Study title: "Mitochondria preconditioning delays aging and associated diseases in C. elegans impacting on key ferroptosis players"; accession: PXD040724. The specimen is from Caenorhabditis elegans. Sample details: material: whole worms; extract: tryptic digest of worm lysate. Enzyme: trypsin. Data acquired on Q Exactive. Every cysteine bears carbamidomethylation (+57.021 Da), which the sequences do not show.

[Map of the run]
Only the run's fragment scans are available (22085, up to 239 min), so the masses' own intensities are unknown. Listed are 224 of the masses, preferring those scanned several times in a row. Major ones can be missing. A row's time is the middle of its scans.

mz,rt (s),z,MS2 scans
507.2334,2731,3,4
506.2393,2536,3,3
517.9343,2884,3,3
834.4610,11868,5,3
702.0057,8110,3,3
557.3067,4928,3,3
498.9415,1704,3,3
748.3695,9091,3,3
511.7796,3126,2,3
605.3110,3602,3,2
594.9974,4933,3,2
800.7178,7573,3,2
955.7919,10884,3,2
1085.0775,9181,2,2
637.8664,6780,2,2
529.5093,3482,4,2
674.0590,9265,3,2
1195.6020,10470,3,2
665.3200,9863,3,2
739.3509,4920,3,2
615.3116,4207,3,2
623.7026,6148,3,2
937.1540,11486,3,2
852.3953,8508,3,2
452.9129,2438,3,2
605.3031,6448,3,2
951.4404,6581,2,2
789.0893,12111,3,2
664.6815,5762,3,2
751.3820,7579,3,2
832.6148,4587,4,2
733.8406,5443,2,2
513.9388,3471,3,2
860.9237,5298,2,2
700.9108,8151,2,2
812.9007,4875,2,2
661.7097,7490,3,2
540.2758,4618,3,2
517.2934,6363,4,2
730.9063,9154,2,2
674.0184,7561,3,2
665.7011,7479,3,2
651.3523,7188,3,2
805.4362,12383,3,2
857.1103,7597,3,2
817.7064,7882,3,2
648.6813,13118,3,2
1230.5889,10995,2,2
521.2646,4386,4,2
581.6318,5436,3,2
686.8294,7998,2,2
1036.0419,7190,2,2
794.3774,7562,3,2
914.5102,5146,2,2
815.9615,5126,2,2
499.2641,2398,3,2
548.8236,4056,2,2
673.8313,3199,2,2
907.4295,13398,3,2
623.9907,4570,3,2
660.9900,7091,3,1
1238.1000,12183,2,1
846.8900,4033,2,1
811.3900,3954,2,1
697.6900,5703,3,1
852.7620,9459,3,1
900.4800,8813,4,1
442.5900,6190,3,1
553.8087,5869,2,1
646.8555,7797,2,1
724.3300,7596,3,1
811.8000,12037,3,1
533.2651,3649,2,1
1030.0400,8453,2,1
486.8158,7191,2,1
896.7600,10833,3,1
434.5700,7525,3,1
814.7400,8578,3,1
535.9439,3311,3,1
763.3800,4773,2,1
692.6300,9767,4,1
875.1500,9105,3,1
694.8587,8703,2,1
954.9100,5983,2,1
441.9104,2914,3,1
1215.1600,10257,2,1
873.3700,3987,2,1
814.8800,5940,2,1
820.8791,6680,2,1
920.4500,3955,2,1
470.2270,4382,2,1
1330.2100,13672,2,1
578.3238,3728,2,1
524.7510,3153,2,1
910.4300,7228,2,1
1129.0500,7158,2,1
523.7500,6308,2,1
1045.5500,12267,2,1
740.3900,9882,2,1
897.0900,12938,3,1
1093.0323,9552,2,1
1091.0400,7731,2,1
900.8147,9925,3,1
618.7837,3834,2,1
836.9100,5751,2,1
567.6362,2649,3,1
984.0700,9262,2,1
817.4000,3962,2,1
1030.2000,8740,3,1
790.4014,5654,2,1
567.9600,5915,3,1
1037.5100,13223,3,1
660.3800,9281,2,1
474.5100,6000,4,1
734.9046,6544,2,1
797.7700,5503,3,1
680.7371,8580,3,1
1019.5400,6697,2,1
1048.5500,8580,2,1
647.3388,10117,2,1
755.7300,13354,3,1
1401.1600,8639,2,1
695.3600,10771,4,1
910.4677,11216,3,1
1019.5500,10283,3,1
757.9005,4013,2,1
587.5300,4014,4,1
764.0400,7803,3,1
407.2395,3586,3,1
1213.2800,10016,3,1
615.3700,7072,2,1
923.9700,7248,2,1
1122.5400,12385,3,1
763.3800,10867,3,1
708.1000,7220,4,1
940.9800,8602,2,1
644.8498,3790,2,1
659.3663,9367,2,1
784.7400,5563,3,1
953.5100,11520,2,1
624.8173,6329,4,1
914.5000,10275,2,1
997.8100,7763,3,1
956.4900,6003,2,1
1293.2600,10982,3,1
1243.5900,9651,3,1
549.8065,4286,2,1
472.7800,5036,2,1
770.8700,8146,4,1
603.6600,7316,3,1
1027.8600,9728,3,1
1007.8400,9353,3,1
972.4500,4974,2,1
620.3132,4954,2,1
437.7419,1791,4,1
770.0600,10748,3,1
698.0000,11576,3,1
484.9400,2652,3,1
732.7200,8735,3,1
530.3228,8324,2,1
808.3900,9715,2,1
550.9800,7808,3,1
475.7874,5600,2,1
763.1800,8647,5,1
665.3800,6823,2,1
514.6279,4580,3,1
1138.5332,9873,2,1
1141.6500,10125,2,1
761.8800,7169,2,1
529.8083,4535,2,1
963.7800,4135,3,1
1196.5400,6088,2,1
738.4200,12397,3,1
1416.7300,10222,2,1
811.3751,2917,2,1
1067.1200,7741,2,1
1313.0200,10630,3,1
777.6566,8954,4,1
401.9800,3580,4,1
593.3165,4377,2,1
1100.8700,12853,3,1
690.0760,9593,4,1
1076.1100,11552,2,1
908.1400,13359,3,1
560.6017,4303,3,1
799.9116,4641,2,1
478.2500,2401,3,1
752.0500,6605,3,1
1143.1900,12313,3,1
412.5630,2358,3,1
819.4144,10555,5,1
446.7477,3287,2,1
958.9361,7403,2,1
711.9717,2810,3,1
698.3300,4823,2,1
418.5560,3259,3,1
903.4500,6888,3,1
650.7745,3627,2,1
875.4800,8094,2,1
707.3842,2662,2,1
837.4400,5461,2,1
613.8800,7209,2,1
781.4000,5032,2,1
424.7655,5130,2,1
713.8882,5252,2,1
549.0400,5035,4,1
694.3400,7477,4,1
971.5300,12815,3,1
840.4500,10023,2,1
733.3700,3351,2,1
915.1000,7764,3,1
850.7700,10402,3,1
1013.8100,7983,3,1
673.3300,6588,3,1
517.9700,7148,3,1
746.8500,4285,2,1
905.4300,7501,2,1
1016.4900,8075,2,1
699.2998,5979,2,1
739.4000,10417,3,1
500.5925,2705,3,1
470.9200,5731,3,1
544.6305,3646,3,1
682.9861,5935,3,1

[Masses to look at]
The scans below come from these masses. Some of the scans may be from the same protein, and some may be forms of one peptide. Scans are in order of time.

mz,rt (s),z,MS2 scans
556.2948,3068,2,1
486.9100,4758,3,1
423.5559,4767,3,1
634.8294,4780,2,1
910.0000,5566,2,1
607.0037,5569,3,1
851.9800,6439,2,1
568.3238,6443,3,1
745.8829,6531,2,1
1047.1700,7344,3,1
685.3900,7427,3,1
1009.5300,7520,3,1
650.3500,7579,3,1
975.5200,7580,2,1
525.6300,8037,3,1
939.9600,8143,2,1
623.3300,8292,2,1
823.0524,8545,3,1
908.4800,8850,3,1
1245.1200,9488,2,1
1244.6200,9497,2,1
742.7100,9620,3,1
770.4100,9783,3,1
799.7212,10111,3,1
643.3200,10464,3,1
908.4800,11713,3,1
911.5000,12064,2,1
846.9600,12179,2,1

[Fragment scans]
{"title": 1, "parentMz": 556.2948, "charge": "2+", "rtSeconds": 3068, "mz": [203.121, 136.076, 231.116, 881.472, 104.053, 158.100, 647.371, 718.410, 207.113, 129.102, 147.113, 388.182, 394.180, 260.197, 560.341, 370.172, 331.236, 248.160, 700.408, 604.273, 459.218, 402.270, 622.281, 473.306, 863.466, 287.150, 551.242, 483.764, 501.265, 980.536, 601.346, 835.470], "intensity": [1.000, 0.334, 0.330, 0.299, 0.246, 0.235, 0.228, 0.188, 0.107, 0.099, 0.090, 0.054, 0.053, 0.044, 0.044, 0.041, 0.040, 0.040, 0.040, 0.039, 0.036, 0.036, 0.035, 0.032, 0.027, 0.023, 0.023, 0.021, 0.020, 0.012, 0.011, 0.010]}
Potential peptides:
- MVYASSAAAIK - 0.99
From: Actin-depolymerizing factor 1, isoforms a/b (F53E2.2, Q07750)
Annotated peaks:
147.113	y1
260.197	y2
331.236	y3
402.270	y4
473.306	y5
560.341	y6
647.371	y7
718.410	y8
881.472	y9
980.536	y10
231.116	b2
394.180	b3
129.102	y1-H2O
863.466	y9-H2O
203.121	a2
104.053	M immonium
136.076	Y immonium

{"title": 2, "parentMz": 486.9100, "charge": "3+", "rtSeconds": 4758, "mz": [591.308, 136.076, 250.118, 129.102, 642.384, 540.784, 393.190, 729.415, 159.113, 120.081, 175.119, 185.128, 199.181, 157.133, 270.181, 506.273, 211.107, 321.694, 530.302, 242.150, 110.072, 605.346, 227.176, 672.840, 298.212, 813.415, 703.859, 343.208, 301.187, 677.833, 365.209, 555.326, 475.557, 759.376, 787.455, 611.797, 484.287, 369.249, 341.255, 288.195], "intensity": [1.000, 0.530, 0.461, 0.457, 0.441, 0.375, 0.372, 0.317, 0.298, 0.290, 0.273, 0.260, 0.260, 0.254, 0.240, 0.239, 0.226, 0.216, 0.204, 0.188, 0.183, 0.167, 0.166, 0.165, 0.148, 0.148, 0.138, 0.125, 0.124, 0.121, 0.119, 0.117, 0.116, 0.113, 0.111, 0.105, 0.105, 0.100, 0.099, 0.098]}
Potential peptides:
- NYTGRFDVISMR - 0.99
From: Alanine--glyoxylate aminotransferase 2, mitochondrial (CELE_T09B4.8, O02158)
Annotated peaks:
175.119	y1
393.190	y3
506.273	y4
605.346	y5
540.784	y9^2
591.308	y10^2
672.840	y11^2
250.118	a2
120.081	F immonium
136.076	Y immonium

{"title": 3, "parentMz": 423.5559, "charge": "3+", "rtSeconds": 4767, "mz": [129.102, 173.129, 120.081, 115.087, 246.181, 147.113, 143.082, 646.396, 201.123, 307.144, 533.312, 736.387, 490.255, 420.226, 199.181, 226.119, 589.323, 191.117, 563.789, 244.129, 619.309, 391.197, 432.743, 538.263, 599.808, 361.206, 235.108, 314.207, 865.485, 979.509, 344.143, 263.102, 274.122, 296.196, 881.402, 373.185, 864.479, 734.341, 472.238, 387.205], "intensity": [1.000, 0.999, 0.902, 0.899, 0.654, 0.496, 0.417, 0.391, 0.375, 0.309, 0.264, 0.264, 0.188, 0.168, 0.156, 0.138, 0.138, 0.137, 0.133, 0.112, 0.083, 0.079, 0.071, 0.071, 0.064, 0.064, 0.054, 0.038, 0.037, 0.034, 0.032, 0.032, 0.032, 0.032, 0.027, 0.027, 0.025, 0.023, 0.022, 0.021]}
Potential peptides:
- AAFDKFVEDVK - 0.99
From: Actin-depolymerizing factor 1, isoforms a/b (F53E2.2, Q07750)
Annotated peaks:
147.113	y1
246.181	y2
361.206	y3
490.255	y4
589.323	y5
736.387	y6
864.479	y7
432.743	y7^2
979.509	y8
563.789	y9^2
143.082	b2
129.102	y1-H2O
472.238	y4-H2O
115.087	a2
235.108	int FD-CO
244.129	int DK
263.102	int FD
344.143	int VED
391.197	int FDK
538.263	int FDKF
120.081	F immonium

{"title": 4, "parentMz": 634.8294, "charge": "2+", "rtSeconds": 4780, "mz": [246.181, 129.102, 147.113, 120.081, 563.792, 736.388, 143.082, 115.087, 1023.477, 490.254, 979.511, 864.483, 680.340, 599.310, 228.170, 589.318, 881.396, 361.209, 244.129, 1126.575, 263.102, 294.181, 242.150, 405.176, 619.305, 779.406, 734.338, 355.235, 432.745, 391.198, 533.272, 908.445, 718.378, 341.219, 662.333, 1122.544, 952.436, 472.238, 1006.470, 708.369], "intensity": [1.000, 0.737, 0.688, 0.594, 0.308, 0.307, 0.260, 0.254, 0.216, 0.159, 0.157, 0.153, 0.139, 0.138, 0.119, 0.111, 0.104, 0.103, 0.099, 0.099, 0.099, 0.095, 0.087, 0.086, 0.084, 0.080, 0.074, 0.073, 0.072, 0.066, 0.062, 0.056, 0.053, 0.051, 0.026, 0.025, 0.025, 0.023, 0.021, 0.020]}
The same neutral mass as scan 3, at another charge and at about the same time. The peaks in common include scan 3's y3, y4, y5, y6, y7, y7^2, y8 and y9^2.
Potential peptides:
- AAFDKFVEDVK - 0.99
From: Actin-depolymerizing factor 1, isoforms a/b (F53E2.2, Q07750)
Annotated peaks:
147.113	y1
246.181	y2
361.209	y3
490.254	y4
589.318	y5
736.388	y6
864.483	y7
432.745	y7^2
979.511	y8
1126.575	y9
563.792	y9^2
599.310	y10^2
143.082	b2
405.176	b4
533.272	b5
680.340	b6
779.406	b7
908.445	b8
1023.477	b9
1122.544	b10
129.102	y1-H2O
228.170	y2-H2O
472.238	y4-H2O
718.378	y6-H2O
662.333	b6-H2O
115.087	a2
244.129	int DK
263.102	int FD
391.198	int FDK
120.081	F immonium

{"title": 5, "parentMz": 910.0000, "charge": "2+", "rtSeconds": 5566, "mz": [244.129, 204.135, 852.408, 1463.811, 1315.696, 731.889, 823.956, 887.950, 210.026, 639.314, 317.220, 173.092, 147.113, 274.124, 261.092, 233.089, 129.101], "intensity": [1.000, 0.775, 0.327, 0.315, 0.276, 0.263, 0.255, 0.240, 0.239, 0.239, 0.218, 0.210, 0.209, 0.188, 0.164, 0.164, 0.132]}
Potential peptides:
- TAAIFEDTKNQGLLIGK - 0.90
From: Alanine--glyoxylate aminotransferase 2, mitochondrial (CELE_T09B4.8, O02158)
Annotated peaks:
147.113	y1
204.135	y2
317.220	y3
731.889	y13^2
823.956	y15^2
173.092	b2
244.129	b3
129.101	y1-H2O

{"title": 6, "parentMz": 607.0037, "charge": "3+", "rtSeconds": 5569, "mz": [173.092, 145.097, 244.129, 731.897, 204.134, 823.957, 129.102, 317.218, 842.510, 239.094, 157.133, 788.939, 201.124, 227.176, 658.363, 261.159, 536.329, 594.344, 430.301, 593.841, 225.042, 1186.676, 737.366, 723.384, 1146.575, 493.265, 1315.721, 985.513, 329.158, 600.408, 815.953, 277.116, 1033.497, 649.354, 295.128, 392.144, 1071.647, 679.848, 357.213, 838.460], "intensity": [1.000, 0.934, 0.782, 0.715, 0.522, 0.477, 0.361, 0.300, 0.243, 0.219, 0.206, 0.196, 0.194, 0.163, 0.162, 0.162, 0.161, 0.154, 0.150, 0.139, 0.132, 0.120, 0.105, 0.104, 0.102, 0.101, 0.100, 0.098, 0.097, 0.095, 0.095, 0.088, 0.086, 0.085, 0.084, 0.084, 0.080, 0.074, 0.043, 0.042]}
The same neutral mass as scan 5, in a different charge state and at about the same time. The peaks in common include scan 5's b2, b3, y2, y3, y13^2 and y15^2.
Potential peptides:
- TAAIFEDTKNQGLLIGK - 0.99
From: Alanine--glyoxylate aminotransferase 2, mitochondrial (CELE_T09B4.8, O02158)
Annotated peaks:
204.134	y2
317.218	y3
430.301	y4
600.408	y6
842.510	y8
1071.647	y10
536.329	y10^2
1186.676	y11
593.841	y11^2
1315.721	y12
658.363	y12^2
731.897	y13^2
823.957	y15^2
173.092	b2
244.129	b3
357.213	b4
129.102	y1-H2O
649.354	y12-H2O^2
723.384	y13-NH3^2
145.097	a2
227.176	int LL
261.159	int IF
277.116	int FE
392.144	int FED
594.344	y11^2+i

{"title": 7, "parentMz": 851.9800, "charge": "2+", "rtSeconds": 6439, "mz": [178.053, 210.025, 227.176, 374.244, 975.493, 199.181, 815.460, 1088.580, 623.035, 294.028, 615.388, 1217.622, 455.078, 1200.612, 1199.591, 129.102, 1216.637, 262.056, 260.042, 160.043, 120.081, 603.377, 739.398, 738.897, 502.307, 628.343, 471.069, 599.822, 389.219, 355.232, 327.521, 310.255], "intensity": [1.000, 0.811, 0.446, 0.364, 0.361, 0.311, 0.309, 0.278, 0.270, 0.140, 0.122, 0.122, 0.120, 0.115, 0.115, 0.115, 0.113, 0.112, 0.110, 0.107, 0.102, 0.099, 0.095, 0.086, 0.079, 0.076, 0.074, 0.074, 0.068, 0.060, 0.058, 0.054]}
Potential peptides:
- IIFLQICPDGASIKK - 0.99
From: Actin-depolymerizing factor 1, isoforms a/b (F53E2.2, Q07750)
Annotated peaks:
603.377	y6
815.460	y8
975.493	y9
1088.580	y10
1216.637	y11
738.897	y13^2
227.176	b2
374.244	b3
615.388	b5
129.102	y1-H2O
599.822	y11-H2O^2
199.181	a2
355.232	int LQI
389.219	int FLQ
120.081	F immonium
739.398	y13^2+i

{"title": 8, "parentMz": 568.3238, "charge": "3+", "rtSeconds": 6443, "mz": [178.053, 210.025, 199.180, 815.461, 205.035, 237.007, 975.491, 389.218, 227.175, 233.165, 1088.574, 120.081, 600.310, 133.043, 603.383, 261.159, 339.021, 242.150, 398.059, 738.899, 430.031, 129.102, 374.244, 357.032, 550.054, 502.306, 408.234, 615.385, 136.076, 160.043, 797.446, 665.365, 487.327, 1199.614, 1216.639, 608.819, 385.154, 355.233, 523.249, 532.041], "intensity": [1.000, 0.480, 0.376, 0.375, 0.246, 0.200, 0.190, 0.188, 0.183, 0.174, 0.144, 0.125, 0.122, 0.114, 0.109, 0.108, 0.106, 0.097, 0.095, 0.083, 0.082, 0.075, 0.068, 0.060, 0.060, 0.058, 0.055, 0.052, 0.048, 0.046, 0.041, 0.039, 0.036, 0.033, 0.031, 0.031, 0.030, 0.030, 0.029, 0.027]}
Same neutral mass as scan 7, in a different charge state and at about the same time. The peaks in common include scan 7's b3, b5, y6, y8, y9, y10, y11 and y13^2.
Potential peptides:
- IIFLQICPDGASIKK - 0.99
From: Actin-depolymerizing factor 1, isoforms a/b (F53E2.2, Q07750)
Annotated peaks:
603.383	y6
815.461	y8
408.234	y8^2
975.491	y9
1088.574	y10
1216.639	y11
608.819	y11^2
665.365	y12^2
738.899	y13^2
227.175	b2
374.244	b3
487.327	b4
615.385	b5
129.102	y1-H2O
797.446	y8-H2O
1199.614	y11-NH3
600.310	y11-NH3^2
199.180	a2
355.233	int LQI
389.218	int FLQ
120.081	F immonium
133.043	C(cam) immonium

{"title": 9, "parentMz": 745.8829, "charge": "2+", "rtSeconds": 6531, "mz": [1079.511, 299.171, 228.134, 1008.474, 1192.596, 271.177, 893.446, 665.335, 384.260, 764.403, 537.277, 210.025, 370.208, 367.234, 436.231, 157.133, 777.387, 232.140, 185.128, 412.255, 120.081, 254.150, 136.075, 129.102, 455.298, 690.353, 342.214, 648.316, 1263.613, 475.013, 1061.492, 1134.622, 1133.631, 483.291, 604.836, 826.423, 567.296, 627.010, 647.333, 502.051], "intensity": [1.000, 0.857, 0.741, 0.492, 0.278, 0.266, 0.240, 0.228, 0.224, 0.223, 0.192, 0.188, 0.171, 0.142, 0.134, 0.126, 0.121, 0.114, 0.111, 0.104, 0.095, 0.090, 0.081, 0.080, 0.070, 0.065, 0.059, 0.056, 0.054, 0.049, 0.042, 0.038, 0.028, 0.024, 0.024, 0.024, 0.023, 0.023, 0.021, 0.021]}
Potential peptides:
- GGLAIADEVQTGFGR - 0.99
From: Alanine--glyoxylate aminotransferase 2, mitochondrial (CELE_T09B4.8, O02158)
Annotated peaks:
232.140	y2
436.231	y4
537.277	y5
665.335	y6
764.403	y7
893.446	y8
1008.474	y9
1079.511	y10
1192.596	y11
228.134	b3
299.171	b4
412.255	b5
483.291	b6
826.423	b9
1061.492	y10-H2O
271.177	a4
384.260	a5
455.298	a6
157.133	int LA-CO
185.128	int LA
120.081	F immonium

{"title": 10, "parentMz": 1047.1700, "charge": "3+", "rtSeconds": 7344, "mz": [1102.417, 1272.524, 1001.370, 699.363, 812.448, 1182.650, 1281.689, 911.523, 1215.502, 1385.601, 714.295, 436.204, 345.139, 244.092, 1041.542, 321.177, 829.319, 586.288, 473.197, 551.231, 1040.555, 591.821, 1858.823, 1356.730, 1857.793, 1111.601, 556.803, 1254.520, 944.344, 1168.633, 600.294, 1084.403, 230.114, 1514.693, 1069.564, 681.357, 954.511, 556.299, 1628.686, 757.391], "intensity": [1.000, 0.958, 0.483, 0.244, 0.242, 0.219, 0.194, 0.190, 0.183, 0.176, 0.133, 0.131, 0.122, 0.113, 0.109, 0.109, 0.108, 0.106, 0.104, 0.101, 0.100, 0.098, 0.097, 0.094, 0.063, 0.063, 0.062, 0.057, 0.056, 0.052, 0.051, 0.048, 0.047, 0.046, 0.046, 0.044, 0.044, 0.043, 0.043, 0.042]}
Potential peptides:
- IDENKVIVEAAVTQDQLGITGDDYDDSSK at M+1 - 0.98
From: Actin-depolymerizing factor 1, isoforms a/b (F53E2.2, Q07750)
Annotated peaks:
321.177	y3
436.204	y4
551.231	y5
714.295	y6
829.319	y7
944.344	y8
1001.370	y9
1102.417	y10
1215.502	y11
1272.524	y12
1385.601	y13
1628.686	y15
1857.793	y17
600.294	b5
699.363	b6
812.448	b7
911.523	b8
1040.555	b9
1111.601	b10
556.299	b10^2
1182.650	b11
591.821	b11^2
1281.689	b12
1069.564	b20^2
1084.403	y10-H2O
1254.520	y12-H2O
681.357	b6-H2O
230.114	int TQ
244.092	int EN
345.139	int TQD
473.197	int TQDQ
556.803	b10^2+i

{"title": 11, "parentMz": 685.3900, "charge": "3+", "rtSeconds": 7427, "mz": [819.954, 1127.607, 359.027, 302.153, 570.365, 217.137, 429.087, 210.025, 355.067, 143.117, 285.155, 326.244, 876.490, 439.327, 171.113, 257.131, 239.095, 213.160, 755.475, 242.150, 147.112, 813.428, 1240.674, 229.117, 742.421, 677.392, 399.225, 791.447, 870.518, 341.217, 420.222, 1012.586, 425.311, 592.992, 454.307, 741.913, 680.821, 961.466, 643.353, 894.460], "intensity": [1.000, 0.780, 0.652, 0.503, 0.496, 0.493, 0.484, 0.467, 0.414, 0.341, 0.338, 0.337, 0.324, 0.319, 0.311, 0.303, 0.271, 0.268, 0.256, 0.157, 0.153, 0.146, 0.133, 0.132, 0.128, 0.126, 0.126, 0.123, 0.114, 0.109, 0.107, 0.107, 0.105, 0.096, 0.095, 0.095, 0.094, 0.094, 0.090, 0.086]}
Potential peptides:
- GLMIGVELIDEQGKPLAAAK at M+1 - 0.99
From: Alanine--glyoxylate aminotransferase 2, mitochondrial (CELE_T09B4.8, O02158)
Annotated peaks:
147.112	y1
570.365	y6
755.475	y8
1012.586	y10
1127.607	y11
1240.674	y12
677.392	y13^2
741.913	y14^2
791.447	y15^2
819.954	y16^2
876.490	y17^2
171.113	b2
302.153	b3
341.217	y7-NH3^2
143.117	a2
229.117	int VE
399.225	int IGVE
742.421	y14^2+i

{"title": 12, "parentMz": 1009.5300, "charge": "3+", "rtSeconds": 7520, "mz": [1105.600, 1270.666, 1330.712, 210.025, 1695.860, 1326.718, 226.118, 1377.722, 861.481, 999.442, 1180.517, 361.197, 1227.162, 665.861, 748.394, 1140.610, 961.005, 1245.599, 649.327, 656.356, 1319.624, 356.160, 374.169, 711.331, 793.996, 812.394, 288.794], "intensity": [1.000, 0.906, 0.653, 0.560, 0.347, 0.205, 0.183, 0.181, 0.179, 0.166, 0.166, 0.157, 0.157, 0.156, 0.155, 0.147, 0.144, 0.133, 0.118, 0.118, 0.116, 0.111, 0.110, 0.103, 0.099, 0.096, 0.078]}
Potential peptides:
- GSQTLSNDENLRVPIAPQPFIVSSVSNR at M+1 - 0.25
- GSQTLSN(deam)DENLRVPIAPQPFIVSSVSNR - 0.20
- GSQTLSNDEN(deam)LRVPIAPQPFIVSSVSNR - 0.15
The extra dalton could be deamidation or an isotope peak.
From: Methionine synthase reductase (mtrr-1, Q17574), if the peptide is right
Annotated peaks for the leading candidate:
649.327	y6
748.394	y7
861.481	y8
1105.600	y10
1330.712	y12
665.861	y12^2
1326.718	y24^2
374.169	b4
1695.860	b16
961.005	b18^2
356.160	b4-H2O
226.118	int PQ

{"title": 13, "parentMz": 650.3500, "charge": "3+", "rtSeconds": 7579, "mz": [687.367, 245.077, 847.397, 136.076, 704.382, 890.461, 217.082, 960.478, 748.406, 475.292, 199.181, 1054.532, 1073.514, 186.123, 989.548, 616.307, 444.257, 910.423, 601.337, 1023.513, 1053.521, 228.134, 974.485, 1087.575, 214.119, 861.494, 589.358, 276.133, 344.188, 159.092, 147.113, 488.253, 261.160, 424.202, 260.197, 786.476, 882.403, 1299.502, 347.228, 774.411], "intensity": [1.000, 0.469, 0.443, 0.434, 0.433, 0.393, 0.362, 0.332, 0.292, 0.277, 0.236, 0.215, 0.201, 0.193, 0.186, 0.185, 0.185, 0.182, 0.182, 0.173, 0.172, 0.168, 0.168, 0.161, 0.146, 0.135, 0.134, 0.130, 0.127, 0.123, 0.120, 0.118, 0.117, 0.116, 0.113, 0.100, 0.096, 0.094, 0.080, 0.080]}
Potential peptides:
- MDKIIFLQICPDGASIK - 0.99
From: Actin-depolymerizing factor 1, isoforms a/b (F53E2.2, Q07750)
Annotated peaks:
147.113	y1
260.197	y2
347.228	y3
475.292	y5
687.367	y7
344.188	y7^2
847.397	y8
424.202	y8^2
960.478	y9
488.253	b4
601.337	b5
748.406	b6
861.494	b7
989.548	b8
Probably mixed in: DEYWDLSELK (2+, m/z 649.30): b2 245.077, y5 589.358, y6 704.382, y7 890.461, y8 1053.521

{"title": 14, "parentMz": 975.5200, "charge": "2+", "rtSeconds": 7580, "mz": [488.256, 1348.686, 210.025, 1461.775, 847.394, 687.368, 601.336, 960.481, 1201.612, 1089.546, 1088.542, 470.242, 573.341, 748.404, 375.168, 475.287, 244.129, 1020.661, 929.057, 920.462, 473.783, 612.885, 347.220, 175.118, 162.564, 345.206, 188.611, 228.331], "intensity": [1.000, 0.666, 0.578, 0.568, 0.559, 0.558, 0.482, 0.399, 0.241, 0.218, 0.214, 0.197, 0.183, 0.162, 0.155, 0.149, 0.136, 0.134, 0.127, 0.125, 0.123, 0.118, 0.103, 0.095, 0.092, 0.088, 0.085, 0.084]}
Potential peptides:
- MDKIIFLQICPDGASIK at M+1 - 0.99
From: Actin-depolymerizing factor 1, isoforms a/b (F53E2.2, Q07750)
Annotated peaks:
475.287	y5
687.368	y7
847.394	y8
960.481	y9
1088.542	y10
1201.612	y11
1348.686	y12
1461.775	y13
375.168	b3
488.256	b4
601.336	b5
748.404	b6
470.242	b4-H2O
573.341	a5
244.129	int DK
1089.546	y10+i

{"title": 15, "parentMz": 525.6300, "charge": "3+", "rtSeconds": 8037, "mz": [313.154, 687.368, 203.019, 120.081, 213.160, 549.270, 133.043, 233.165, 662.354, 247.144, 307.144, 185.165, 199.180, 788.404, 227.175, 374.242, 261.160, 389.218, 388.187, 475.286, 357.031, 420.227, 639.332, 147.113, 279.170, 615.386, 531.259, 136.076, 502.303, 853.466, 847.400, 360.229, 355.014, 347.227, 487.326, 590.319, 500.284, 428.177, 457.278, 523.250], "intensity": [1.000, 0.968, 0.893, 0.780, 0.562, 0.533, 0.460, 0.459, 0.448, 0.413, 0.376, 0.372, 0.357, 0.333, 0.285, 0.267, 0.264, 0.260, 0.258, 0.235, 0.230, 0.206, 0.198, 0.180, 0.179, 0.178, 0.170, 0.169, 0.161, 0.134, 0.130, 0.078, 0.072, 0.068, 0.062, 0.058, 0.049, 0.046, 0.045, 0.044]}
Compared with scan 7, the neutral mass is about 128.08 Da lighter. Shared peaks include that scan's b2, b3 and b5. Shifted by that mass: scan 7's y8 to 687.368 (y7 here), y9 to 847.400 (y8 here).
Potential peptides:
- IIFLQICPDGASIK - 0.90
From: Actin-depolymerizing factor 1, isoforms a/b (F53E2.2, Q07750)
Annotated peaks:
147.113	y1
347.227	y3
475.286	y5
590.319	y6
687.368	y7
847.400	y8
227.175	b2
374.242	b3
487.326	b4
615.386	b5
457.278	y5-H2O
199.180	a2
389.218	int FLQ
428.177	int PDGAS
502.303	int IFLQ
120.081	F immonium
133.043	C(cam) immonium

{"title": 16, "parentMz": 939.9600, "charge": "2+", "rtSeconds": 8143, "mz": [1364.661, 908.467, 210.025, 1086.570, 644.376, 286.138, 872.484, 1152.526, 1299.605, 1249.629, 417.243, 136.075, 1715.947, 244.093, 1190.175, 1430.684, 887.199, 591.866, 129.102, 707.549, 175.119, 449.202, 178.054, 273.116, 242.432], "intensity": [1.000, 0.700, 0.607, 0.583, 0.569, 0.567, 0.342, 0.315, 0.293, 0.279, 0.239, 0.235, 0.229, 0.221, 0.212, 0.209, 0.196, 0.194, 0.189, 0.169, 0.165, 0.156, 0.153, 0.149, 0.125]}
Potential peptides:
- ASNELDYDVLDGAVELR - 0.99
From: Probable ubiquitin carboxyl-terminal hydrolase K02C4.3 (K02C4.3, Q09931)
Annotated peaks:
175.119	y1
417.243	y3
644.376	y6
872.484	y8
1086.570	y10
1249.629	y11
1364.661	y12
273.116	b3
244.093	int NE
286.138	int LDG
136.075	Y immonium

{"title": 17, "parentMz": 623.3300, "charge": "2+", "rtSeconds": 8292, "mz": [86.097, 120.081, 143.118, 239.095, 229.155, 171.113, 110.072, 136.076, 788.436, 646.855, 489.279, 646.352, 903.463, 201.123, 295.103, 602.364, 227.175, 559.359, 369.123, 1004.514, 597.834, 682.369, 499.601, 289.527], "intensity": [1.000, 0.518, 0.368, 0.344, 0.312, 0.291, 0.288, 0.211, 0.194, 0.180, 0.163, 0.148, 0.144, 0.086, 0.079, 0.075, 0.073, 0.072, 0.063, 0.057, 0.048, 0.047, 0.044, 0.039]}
Potential peptides:
- GLATDWLNSLR - 0.99
From: Methionine synthase reductase (mtrr-1, Q17574)
Annotated peaks:
489.279	y4
602.364	y5
788.436	y6
903.463	y7
1004.514	y8
171.113	b2
143.118	a2
201.123	int SL
86.097	L/I immonium

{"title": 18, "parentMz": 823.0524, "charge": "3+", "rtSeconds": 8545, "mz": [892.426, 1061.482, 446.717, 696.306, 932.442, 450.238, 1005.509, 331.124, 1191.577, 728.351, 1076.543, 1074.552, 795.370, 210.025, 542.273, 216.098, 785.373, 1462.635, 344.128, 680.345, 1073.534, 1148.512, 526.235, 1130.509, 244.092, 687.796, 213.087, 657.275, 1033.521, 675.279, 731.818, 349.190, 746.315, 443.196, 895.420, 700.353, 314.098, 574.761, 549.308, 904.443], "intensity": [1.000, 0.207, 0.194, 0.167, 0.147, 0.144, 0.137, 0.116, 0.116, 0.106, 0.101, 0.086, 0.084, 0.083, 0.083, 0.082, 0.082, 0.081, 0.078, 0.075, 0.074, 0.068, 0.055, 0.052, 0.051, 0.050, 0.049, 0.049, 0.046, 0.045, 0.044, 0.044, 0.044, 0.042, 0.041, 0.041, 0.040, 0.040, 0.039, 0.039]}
Potential peptides:
- LGSHFWGFESQDALPDMVTMAK - 0.99
From: Alanine--glyoxylate aminotransferase 2, mitochondrial (CELE_T09B4.8, O02158)
Annotated peaks:
349.190	y3
450.238	y4
549.308	y5
680.345	y6
795.370	y7
892.426	y8
446.717	y8^2
1005.509	y9
1076.543	y10
1191.577	y11
542.273	b5
728.351	b6
785.373	b7
932.442	b8
1061.482	b9
1148.512	b10
574.761	b10^2
696.306	b12^2
1462.635	b13
731.818	b13^2
1130.509	b10-H2O
687.796	b12-NH3^2
700.353	a6
904.443	a8
213.087	int PD
216.098	int SQ
244.092	int QD
331.124	int SQD
344.128	int PDM
443.196	int PDMV
675.279	int PDMVTM

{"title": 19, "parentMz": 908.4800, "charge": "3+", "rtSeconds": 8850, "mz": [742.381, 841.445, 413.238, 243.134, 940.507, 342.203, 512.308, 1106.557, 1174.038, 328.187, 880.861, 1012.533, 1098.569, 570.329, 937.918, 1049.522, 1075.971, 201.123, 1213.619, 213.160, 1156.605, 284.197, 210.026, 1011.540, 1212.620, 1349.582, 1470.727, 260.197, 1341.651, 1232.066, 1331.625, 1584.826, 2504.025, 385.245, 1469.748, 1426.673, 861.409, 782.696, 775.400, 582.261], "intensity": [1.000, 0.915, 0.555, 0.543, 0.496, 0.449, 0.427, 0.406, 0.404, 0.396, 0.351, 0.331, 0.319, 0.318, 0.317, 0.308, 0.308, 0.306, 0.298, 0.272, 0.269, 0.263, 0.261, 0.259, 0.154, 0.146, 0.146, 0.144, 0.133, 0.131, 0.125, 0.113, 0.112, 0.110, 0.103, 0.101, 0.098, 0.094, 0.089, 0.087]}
Potential peptides:
- AVLEVIEEEKLQENSAVVGDYFLK at M+1 - 0.85
- AVLEVIEEEKLQ(deam)ENSAVVGDYFLK - 0.10
The extra dalton could be deamidation or an isotope peak.
From: Alanine--glyoxylate aminotransferase 2, mitochondrial (CELE_T09B4.8, O02158)
Annotated peaks for the leading candidate:
260.197	y2
570.329	y4
742.381	y6
841.445	y7
940.507	y8
1011.540	y9
1098.569	y10
1212.620	y11
1341.651	y12
1469.748	y13
1049.522	y18^2
284.197	b3
413.238	b4
512.308	b5
1012.533	b9
385.245	a4
213.160	int VL
243.134	int LE
342.203	int VLE
1213.619	y11+i

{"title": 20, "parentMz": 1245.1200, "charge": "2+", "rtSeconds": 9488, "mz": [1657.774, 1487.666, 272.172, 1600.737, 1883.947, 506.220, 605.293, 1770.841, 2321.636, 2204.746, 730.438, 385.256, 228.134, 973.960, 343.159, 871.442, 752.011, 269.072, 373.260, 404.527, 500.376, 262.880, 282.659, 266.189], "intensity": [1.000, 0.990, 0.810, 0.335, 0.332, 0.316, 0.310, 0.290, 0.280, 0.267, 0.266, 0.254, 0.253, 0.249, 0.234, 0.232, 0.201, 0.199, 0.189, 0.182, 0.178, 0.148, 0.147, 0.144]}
Potential peptides:
- NLDYVLLGLGDSNYSSYQTIPR at M+1 - 0.90
From: Methionine synthase reductase (mtrr-1, Q17574)
Annotated peaks:
272.172	y2
385.256	y3
1487.666	y13
1600.737	y14
1657.774	y15
1770.841	y16
1883.947	y17
228.134	b2
343.159	b3
506.220	b4
605.293	b5
871.442	b8-NH3

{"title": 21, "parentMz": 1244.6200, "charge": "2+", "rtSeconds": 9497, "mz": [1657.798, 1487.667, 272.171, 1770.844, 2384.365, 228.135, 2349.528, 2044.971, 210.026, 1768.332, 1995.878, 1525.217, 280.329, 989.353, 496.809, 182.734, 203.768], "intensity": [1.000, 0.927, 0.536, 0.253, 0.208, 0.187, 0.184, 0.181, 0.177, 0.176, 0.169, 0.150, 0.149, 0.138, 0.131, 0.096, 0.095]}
Potential peptides:
- NLDYVLLGLGDSNYSSYQTIPR - 0.60
From: Methionine synthase reductase (mtrr-1, Q17574), if the peptide is right
Annotated peaks:
272.171	y2
1487.667	y13
1657.798	y15
1770.844	y16
228.135	b2

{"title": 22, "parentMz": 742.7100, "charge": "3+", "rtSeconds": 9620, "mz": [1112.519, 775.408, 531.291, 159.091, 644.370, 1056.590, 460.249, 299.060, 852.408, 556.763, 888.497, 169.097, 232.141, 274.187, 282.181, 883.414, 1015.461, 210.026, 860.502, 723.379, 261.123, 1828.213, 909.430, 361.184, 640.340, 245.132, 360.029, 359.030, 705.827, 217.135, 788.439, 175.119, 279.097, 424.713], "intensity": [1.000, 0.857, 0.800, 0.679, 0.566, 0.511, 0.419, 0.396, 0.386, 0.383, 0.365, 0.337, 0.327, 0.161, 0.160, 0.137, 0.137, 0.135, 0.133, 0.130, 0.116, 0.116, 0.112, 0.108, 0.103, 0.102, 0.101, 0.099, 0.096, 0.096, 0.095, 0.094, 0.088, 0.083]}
Potential peptides:
- FKFPYDSDVAPAIMLAVEGR - 0.90
From: Tudor domain-containing protein (ekl-1, Q19731)
Annotated peaks:
175.119	y1
232.141	y2
361.184	y3
460.249	y4
531.291	y5
644.370	y6
775.408	y7
888.497	y8
1056.590	y10
169.097	int AP
217.135	int IM-CO
245.132	int IM
261.123	int PY
279.097	int YD
282.181	int PAI

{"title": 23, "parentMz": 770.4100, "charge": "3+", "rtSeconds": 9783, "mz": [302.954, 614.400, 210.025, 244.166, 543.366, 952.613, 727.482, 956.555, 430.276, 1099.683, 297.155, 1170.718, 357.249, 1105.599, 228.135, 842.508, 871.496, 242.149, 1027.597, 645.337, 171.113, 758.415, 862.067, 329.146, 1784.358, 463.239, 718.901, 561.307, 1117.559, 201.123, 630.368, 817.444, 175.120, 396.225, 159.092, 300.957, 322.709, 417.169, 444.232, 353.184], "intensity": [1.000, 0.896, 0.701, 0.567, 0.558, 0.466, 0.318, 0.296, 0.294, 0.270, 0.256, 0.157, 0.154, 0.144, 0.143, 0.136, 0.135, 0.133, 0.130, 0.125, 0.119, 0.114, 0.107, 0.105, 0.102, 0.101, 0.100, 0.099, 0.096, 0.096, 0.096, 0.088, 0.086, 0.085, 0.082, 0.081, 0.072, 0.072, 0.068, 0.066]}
Potential peptides:
- LNSVFFVNSGSEANDLALALAR at M+1 - 0.85
- LNSVFFVN(deam)SGSEANDLALALAR - 0.05
The extra dalton could be deamidation or an isotope peak.
From: Alanine--glyoxylate aminotransferase 2, mitochondrial (CELE_T09B4.8, O02158)
Annotated peaks for the leading candidate:
175.120	y1
430.276	y4
543.366	y5
614.400	y6
727.482	y7
842.508	y8
956.555	y9
1027.597	y10
228.135	b2
561.307	b5
297.155	b3-H2O
396.225	b4-H2O

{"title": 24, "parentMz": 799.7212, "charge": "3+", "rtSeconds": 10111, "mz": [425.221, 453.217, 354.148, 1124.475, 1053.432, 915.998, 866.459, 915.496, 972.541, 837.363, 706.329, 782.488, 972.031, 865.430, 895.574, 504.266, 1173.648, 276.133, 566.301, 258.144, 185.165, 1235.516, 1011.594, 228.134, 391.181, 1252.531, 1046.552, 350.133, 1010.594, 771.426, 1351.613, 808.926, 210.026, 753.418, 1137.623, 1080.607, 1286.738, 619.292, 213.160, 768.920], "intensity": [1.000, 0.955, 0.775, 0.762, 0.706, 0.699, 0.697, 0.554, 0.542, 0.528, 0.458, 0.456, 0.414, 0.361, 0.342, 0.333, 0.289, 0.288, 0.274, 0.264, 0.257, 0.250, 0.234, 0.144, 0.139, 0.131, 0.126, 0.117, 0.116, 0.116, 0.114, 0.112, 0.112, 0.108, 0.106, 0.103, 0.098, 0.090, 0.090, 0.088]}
Potential peptides:
- ASLGLESLFQVQASEMSDLDEK - 0.90
From: Actin-depolymerizing factor 1, isoforms a/b (F53E2.2, Q07750) (or a close relative)
Annotated peaks:
391.181	y3
504.266	y4
619.292	y5
706.329	y6
837.363	y7
1053.432	y9
1124.475	y10
1252.531	y11
1351.613	y12
771.426	b8
1046.552	b10
258.144	y2-H2O
1235.516	y11-NH3
753.418	b8-H2O

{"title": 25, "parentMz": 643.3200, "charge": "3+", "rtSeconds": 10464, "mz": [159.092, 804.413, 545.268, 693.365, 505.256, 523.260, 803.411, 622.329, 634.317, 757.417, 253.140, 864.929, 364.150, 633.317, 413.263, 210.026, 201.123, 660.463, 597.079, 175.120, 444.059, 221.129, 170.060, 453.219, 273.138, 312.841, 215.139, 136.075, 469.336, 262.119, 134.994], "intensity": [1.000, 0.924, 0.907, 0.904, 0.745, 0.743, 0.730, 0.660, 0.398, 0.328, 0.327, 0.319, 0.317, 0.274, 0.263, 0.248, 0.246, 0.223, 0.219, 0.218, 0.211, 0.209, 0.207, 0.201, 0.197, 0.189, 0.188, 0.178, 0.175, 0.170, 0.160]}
Potential peptides:
- LEDSFQTVWQAVSNFR at M+1 - 0.85
From: Probable ubiquitin carboxyl-terminal hydrolase K02C4.3 (K02C4.3, Q09931)
Annotated peaks:
175.120	y1
523.260	y4
622.329	y5
693.365	y6
505.256	y4-H2O
803.411	y7-H2O
804.413	y7-NH3
545.268	y9-NH3^2
215.139	a2
201.123	int TV
262.119	int NF
159.092	W immonium

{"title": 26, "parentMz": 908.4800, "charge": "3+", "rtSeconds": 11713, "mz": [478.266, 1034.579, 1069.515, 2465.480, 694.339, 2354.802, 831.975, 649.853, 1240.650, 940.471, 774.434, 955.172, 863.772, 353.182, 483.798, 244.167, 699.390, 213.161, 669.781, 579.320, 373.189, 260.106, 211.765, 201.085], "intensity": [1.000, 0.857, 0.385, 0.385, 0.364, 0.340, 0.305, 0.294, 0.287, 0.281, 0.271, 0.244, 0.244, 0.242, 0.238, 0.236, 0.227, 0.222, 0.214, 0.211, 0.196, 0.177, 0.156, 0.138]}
Potential peptides:
- MPGVVTKPFEVLVVSAEFVTDPFSK - 0.90
From: Methionine synthase reductase (mtrr-1, Q17574)
Annotated peaks:
478.266	y4
694.339	y6
940.471	y8
1069.515	y9
649.853	b12^2
699.390	b13^2

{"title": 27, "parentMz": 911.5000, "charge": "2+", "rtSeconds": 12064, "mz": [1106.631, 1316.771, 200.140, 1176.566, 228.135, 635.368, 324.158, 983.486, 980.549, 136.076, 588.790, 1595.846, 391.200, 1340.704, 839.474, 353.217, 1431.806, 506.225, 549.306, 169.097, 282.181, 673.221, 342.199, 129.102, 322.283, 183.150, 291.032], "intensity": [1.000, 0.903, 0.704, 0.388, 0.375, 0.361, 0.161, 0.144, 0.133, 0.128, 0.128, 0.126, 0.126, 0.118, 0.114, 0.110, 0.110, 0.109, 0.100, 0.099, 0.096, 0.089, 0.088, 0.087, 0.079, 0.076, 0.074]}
Potential peptides:
- NLYDPLPAVIFFGLSR - 0.90
From: Probable ubiquitin carboxyl-terminal hydrolase K02C4.3 (K02C4.3, Q09931)
Annotated peaks:
839.474	y7
1106.631	y10
1316.771	y12
1431.806	y13
228.135	b2
391.200	b3
506.225	b4
200.140	a2
169.097	int PA
282.181	int LPA
136.076	Y immonium

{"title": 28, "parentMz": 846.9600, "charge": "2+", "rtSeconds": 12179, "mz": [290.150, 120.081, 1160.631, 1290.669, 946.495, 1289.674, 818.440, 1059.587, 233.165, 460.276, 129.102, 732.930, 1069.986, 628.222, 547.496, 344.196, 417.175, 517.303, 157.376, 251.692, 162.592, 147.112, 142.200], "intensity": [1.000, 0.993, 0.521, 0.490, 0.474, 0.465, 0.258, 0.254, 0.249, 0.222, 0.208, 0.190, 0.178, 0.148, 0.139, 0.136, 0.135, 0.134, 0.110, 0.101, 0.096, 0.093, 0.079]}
Potential peptides:
- AAFIETLQNMLEALK at M+1 - 0.99
From: Probable ubiquitin carboxyl-terminal hydrolase K02C4.3 (K02C4.3, Q09931)
Annotated peaks:
147.112	y1
460.276	y4
818.440	y7
946.495	y8
1059.587	y9
1160.631	y10
1289.674	y11
290.150	b3
129.102	y1-H2O
120.081	F immonium
1290.669	y11+i

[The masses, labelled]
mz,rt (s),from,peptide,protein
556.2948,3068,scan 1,MVYASSAAAIK,F53E2.2
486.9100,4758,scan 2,NYTGRFDVISMR,"Alanine--glyoxylate aminotransferase 2, mitochondrial (O02158)"
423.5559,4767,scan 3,AAFDKFVEDVK,F53E2.2
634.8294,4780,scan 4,AAFDKFVEDVK,F53E2.2
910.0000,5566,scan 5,TAAIFEDTKNQGLLIGK,"Alanine--glyoxylate aminotransferase 2, mitochondrial (O02158)"
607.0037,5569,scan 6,TAAIFEDTKNQGLLIGK,"Alanine--glyoxylate aminotransferase 2, mitochondrial (O02158)"
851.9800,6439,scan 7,IIFLQICPDGASIKK,F53E2.2
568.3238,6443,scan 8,IIFLQICPDGASIKK,F53E2.2
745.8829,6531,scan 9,GGLAIADEVQTGFGR,"Alanine--glyoxylate aminotransferase 2, mitochondrial (O02158)"
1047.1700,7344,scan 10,IDENKVIVEAAVTQDQLGITGDDYDDSSK at M+1,F53E2.2
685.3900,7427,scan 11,GLMIGVELIDEQGKPLAAAK at M+1,"Alanine--glyoxylate aminotransferase 2, mitochondrial (O02158)"
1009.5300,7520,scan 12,GSQTLSNDENLRVPIAPQPFIVSSVSNR at M+1 (only a guess),"mtrr-1, if the peptide is right"
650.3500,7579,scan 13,MDKIIFLQICPDGASIK,F53E2.2
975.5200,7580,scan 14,MDKIIFLQICPDGASIK at M+1,F53E2.2
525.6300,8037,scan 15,IIFLQICPDGASIK,F53E2.2
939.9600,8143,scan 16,ASNELDYDVLDGAVELR,K02C4.3
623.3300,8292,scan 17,GLATDWLNSLR,mtrr-1
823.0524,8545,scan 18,LGSHFWGFESQDALPDMVTMAK,"Alanine--glyoxylate aminotransferase 2, mitochondrial (O02158)"
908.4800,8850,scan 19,AVLEVIEEEKLQENSAVVGDYFLK at M+1,"Alanine--glyoxylate aminotransferase 2, mitochondrial (O02158)"
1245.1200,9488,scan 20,NLDYVLLGLGDSNYSSYQTIPR at M+1,mtrr-1
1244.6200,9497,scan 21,NLDYVLLGLGDSNYSSYQTIPR (uncertain),"mtrr-1, if the peptide is right"
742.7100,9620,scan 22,FKFPYDSDVAPAIMLAVEGR,ekl-1
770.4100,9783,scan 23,LNSVFFVNSGSEANDLALALAR at M+1,"Alanine--glyoxylate aminotransferase 2, mitochondrial (O02158)"
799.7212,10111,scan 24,ASLGLESLFQVQASEMSDLDEK,F53E2.2 (or a close relative)
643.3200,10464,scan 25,LEDSFQTVWQAVSNFR at M+1,K02C4.3
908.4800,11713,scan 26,MPGVVTKPFEVLVVSAEFVTDPFSK,mtrr-1
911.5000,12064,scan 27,NLYDPLPAVIFFGLSR,K02C4.3
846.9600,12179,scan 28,AAFIETLQNMLEALK at M+1,K02C4.3

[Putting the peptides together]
- Scans 1, 3, 4, 7, 8, 10, 13, 14, 15 and 24: 7 peptides of Actin-depolymerizing factor 1, isoforms a/b (F53E2.2, Q07750). These scans cover residues 32-71, 101-118, 120-130 and 179-200 of its 212 residues. 1 of the peptides could also come from a close relative.
- Scans 2, 5, 6, 9, 11, 18, 19 and 23: 7 peptides of Alanine--glyoxylate aminotransferase 2, mitochondrial (CELE_T09B4.8, O02158). These scans cover residues 98-131, 254-290, 332-355 and 372-408 of its 444 residues.
- Scans 16, 25, 27 and 28: 4 peptides of Probable ubiquitin carboxyl-terminal hydrolase K02C4.3 (K02C4.3, Q09931). These scans cover residues 480-495, 565-580, 646-660 and 1227-1243 of its 1276 residues.
- Scans 17, 20 and 26: 3 peptides of Methionine synthase reductase (mtrr-1, Q17574). These scans cover residues 88-109, 266-290 and 488-498 of its 682 residues. Scans 12 and 21 may belong here too.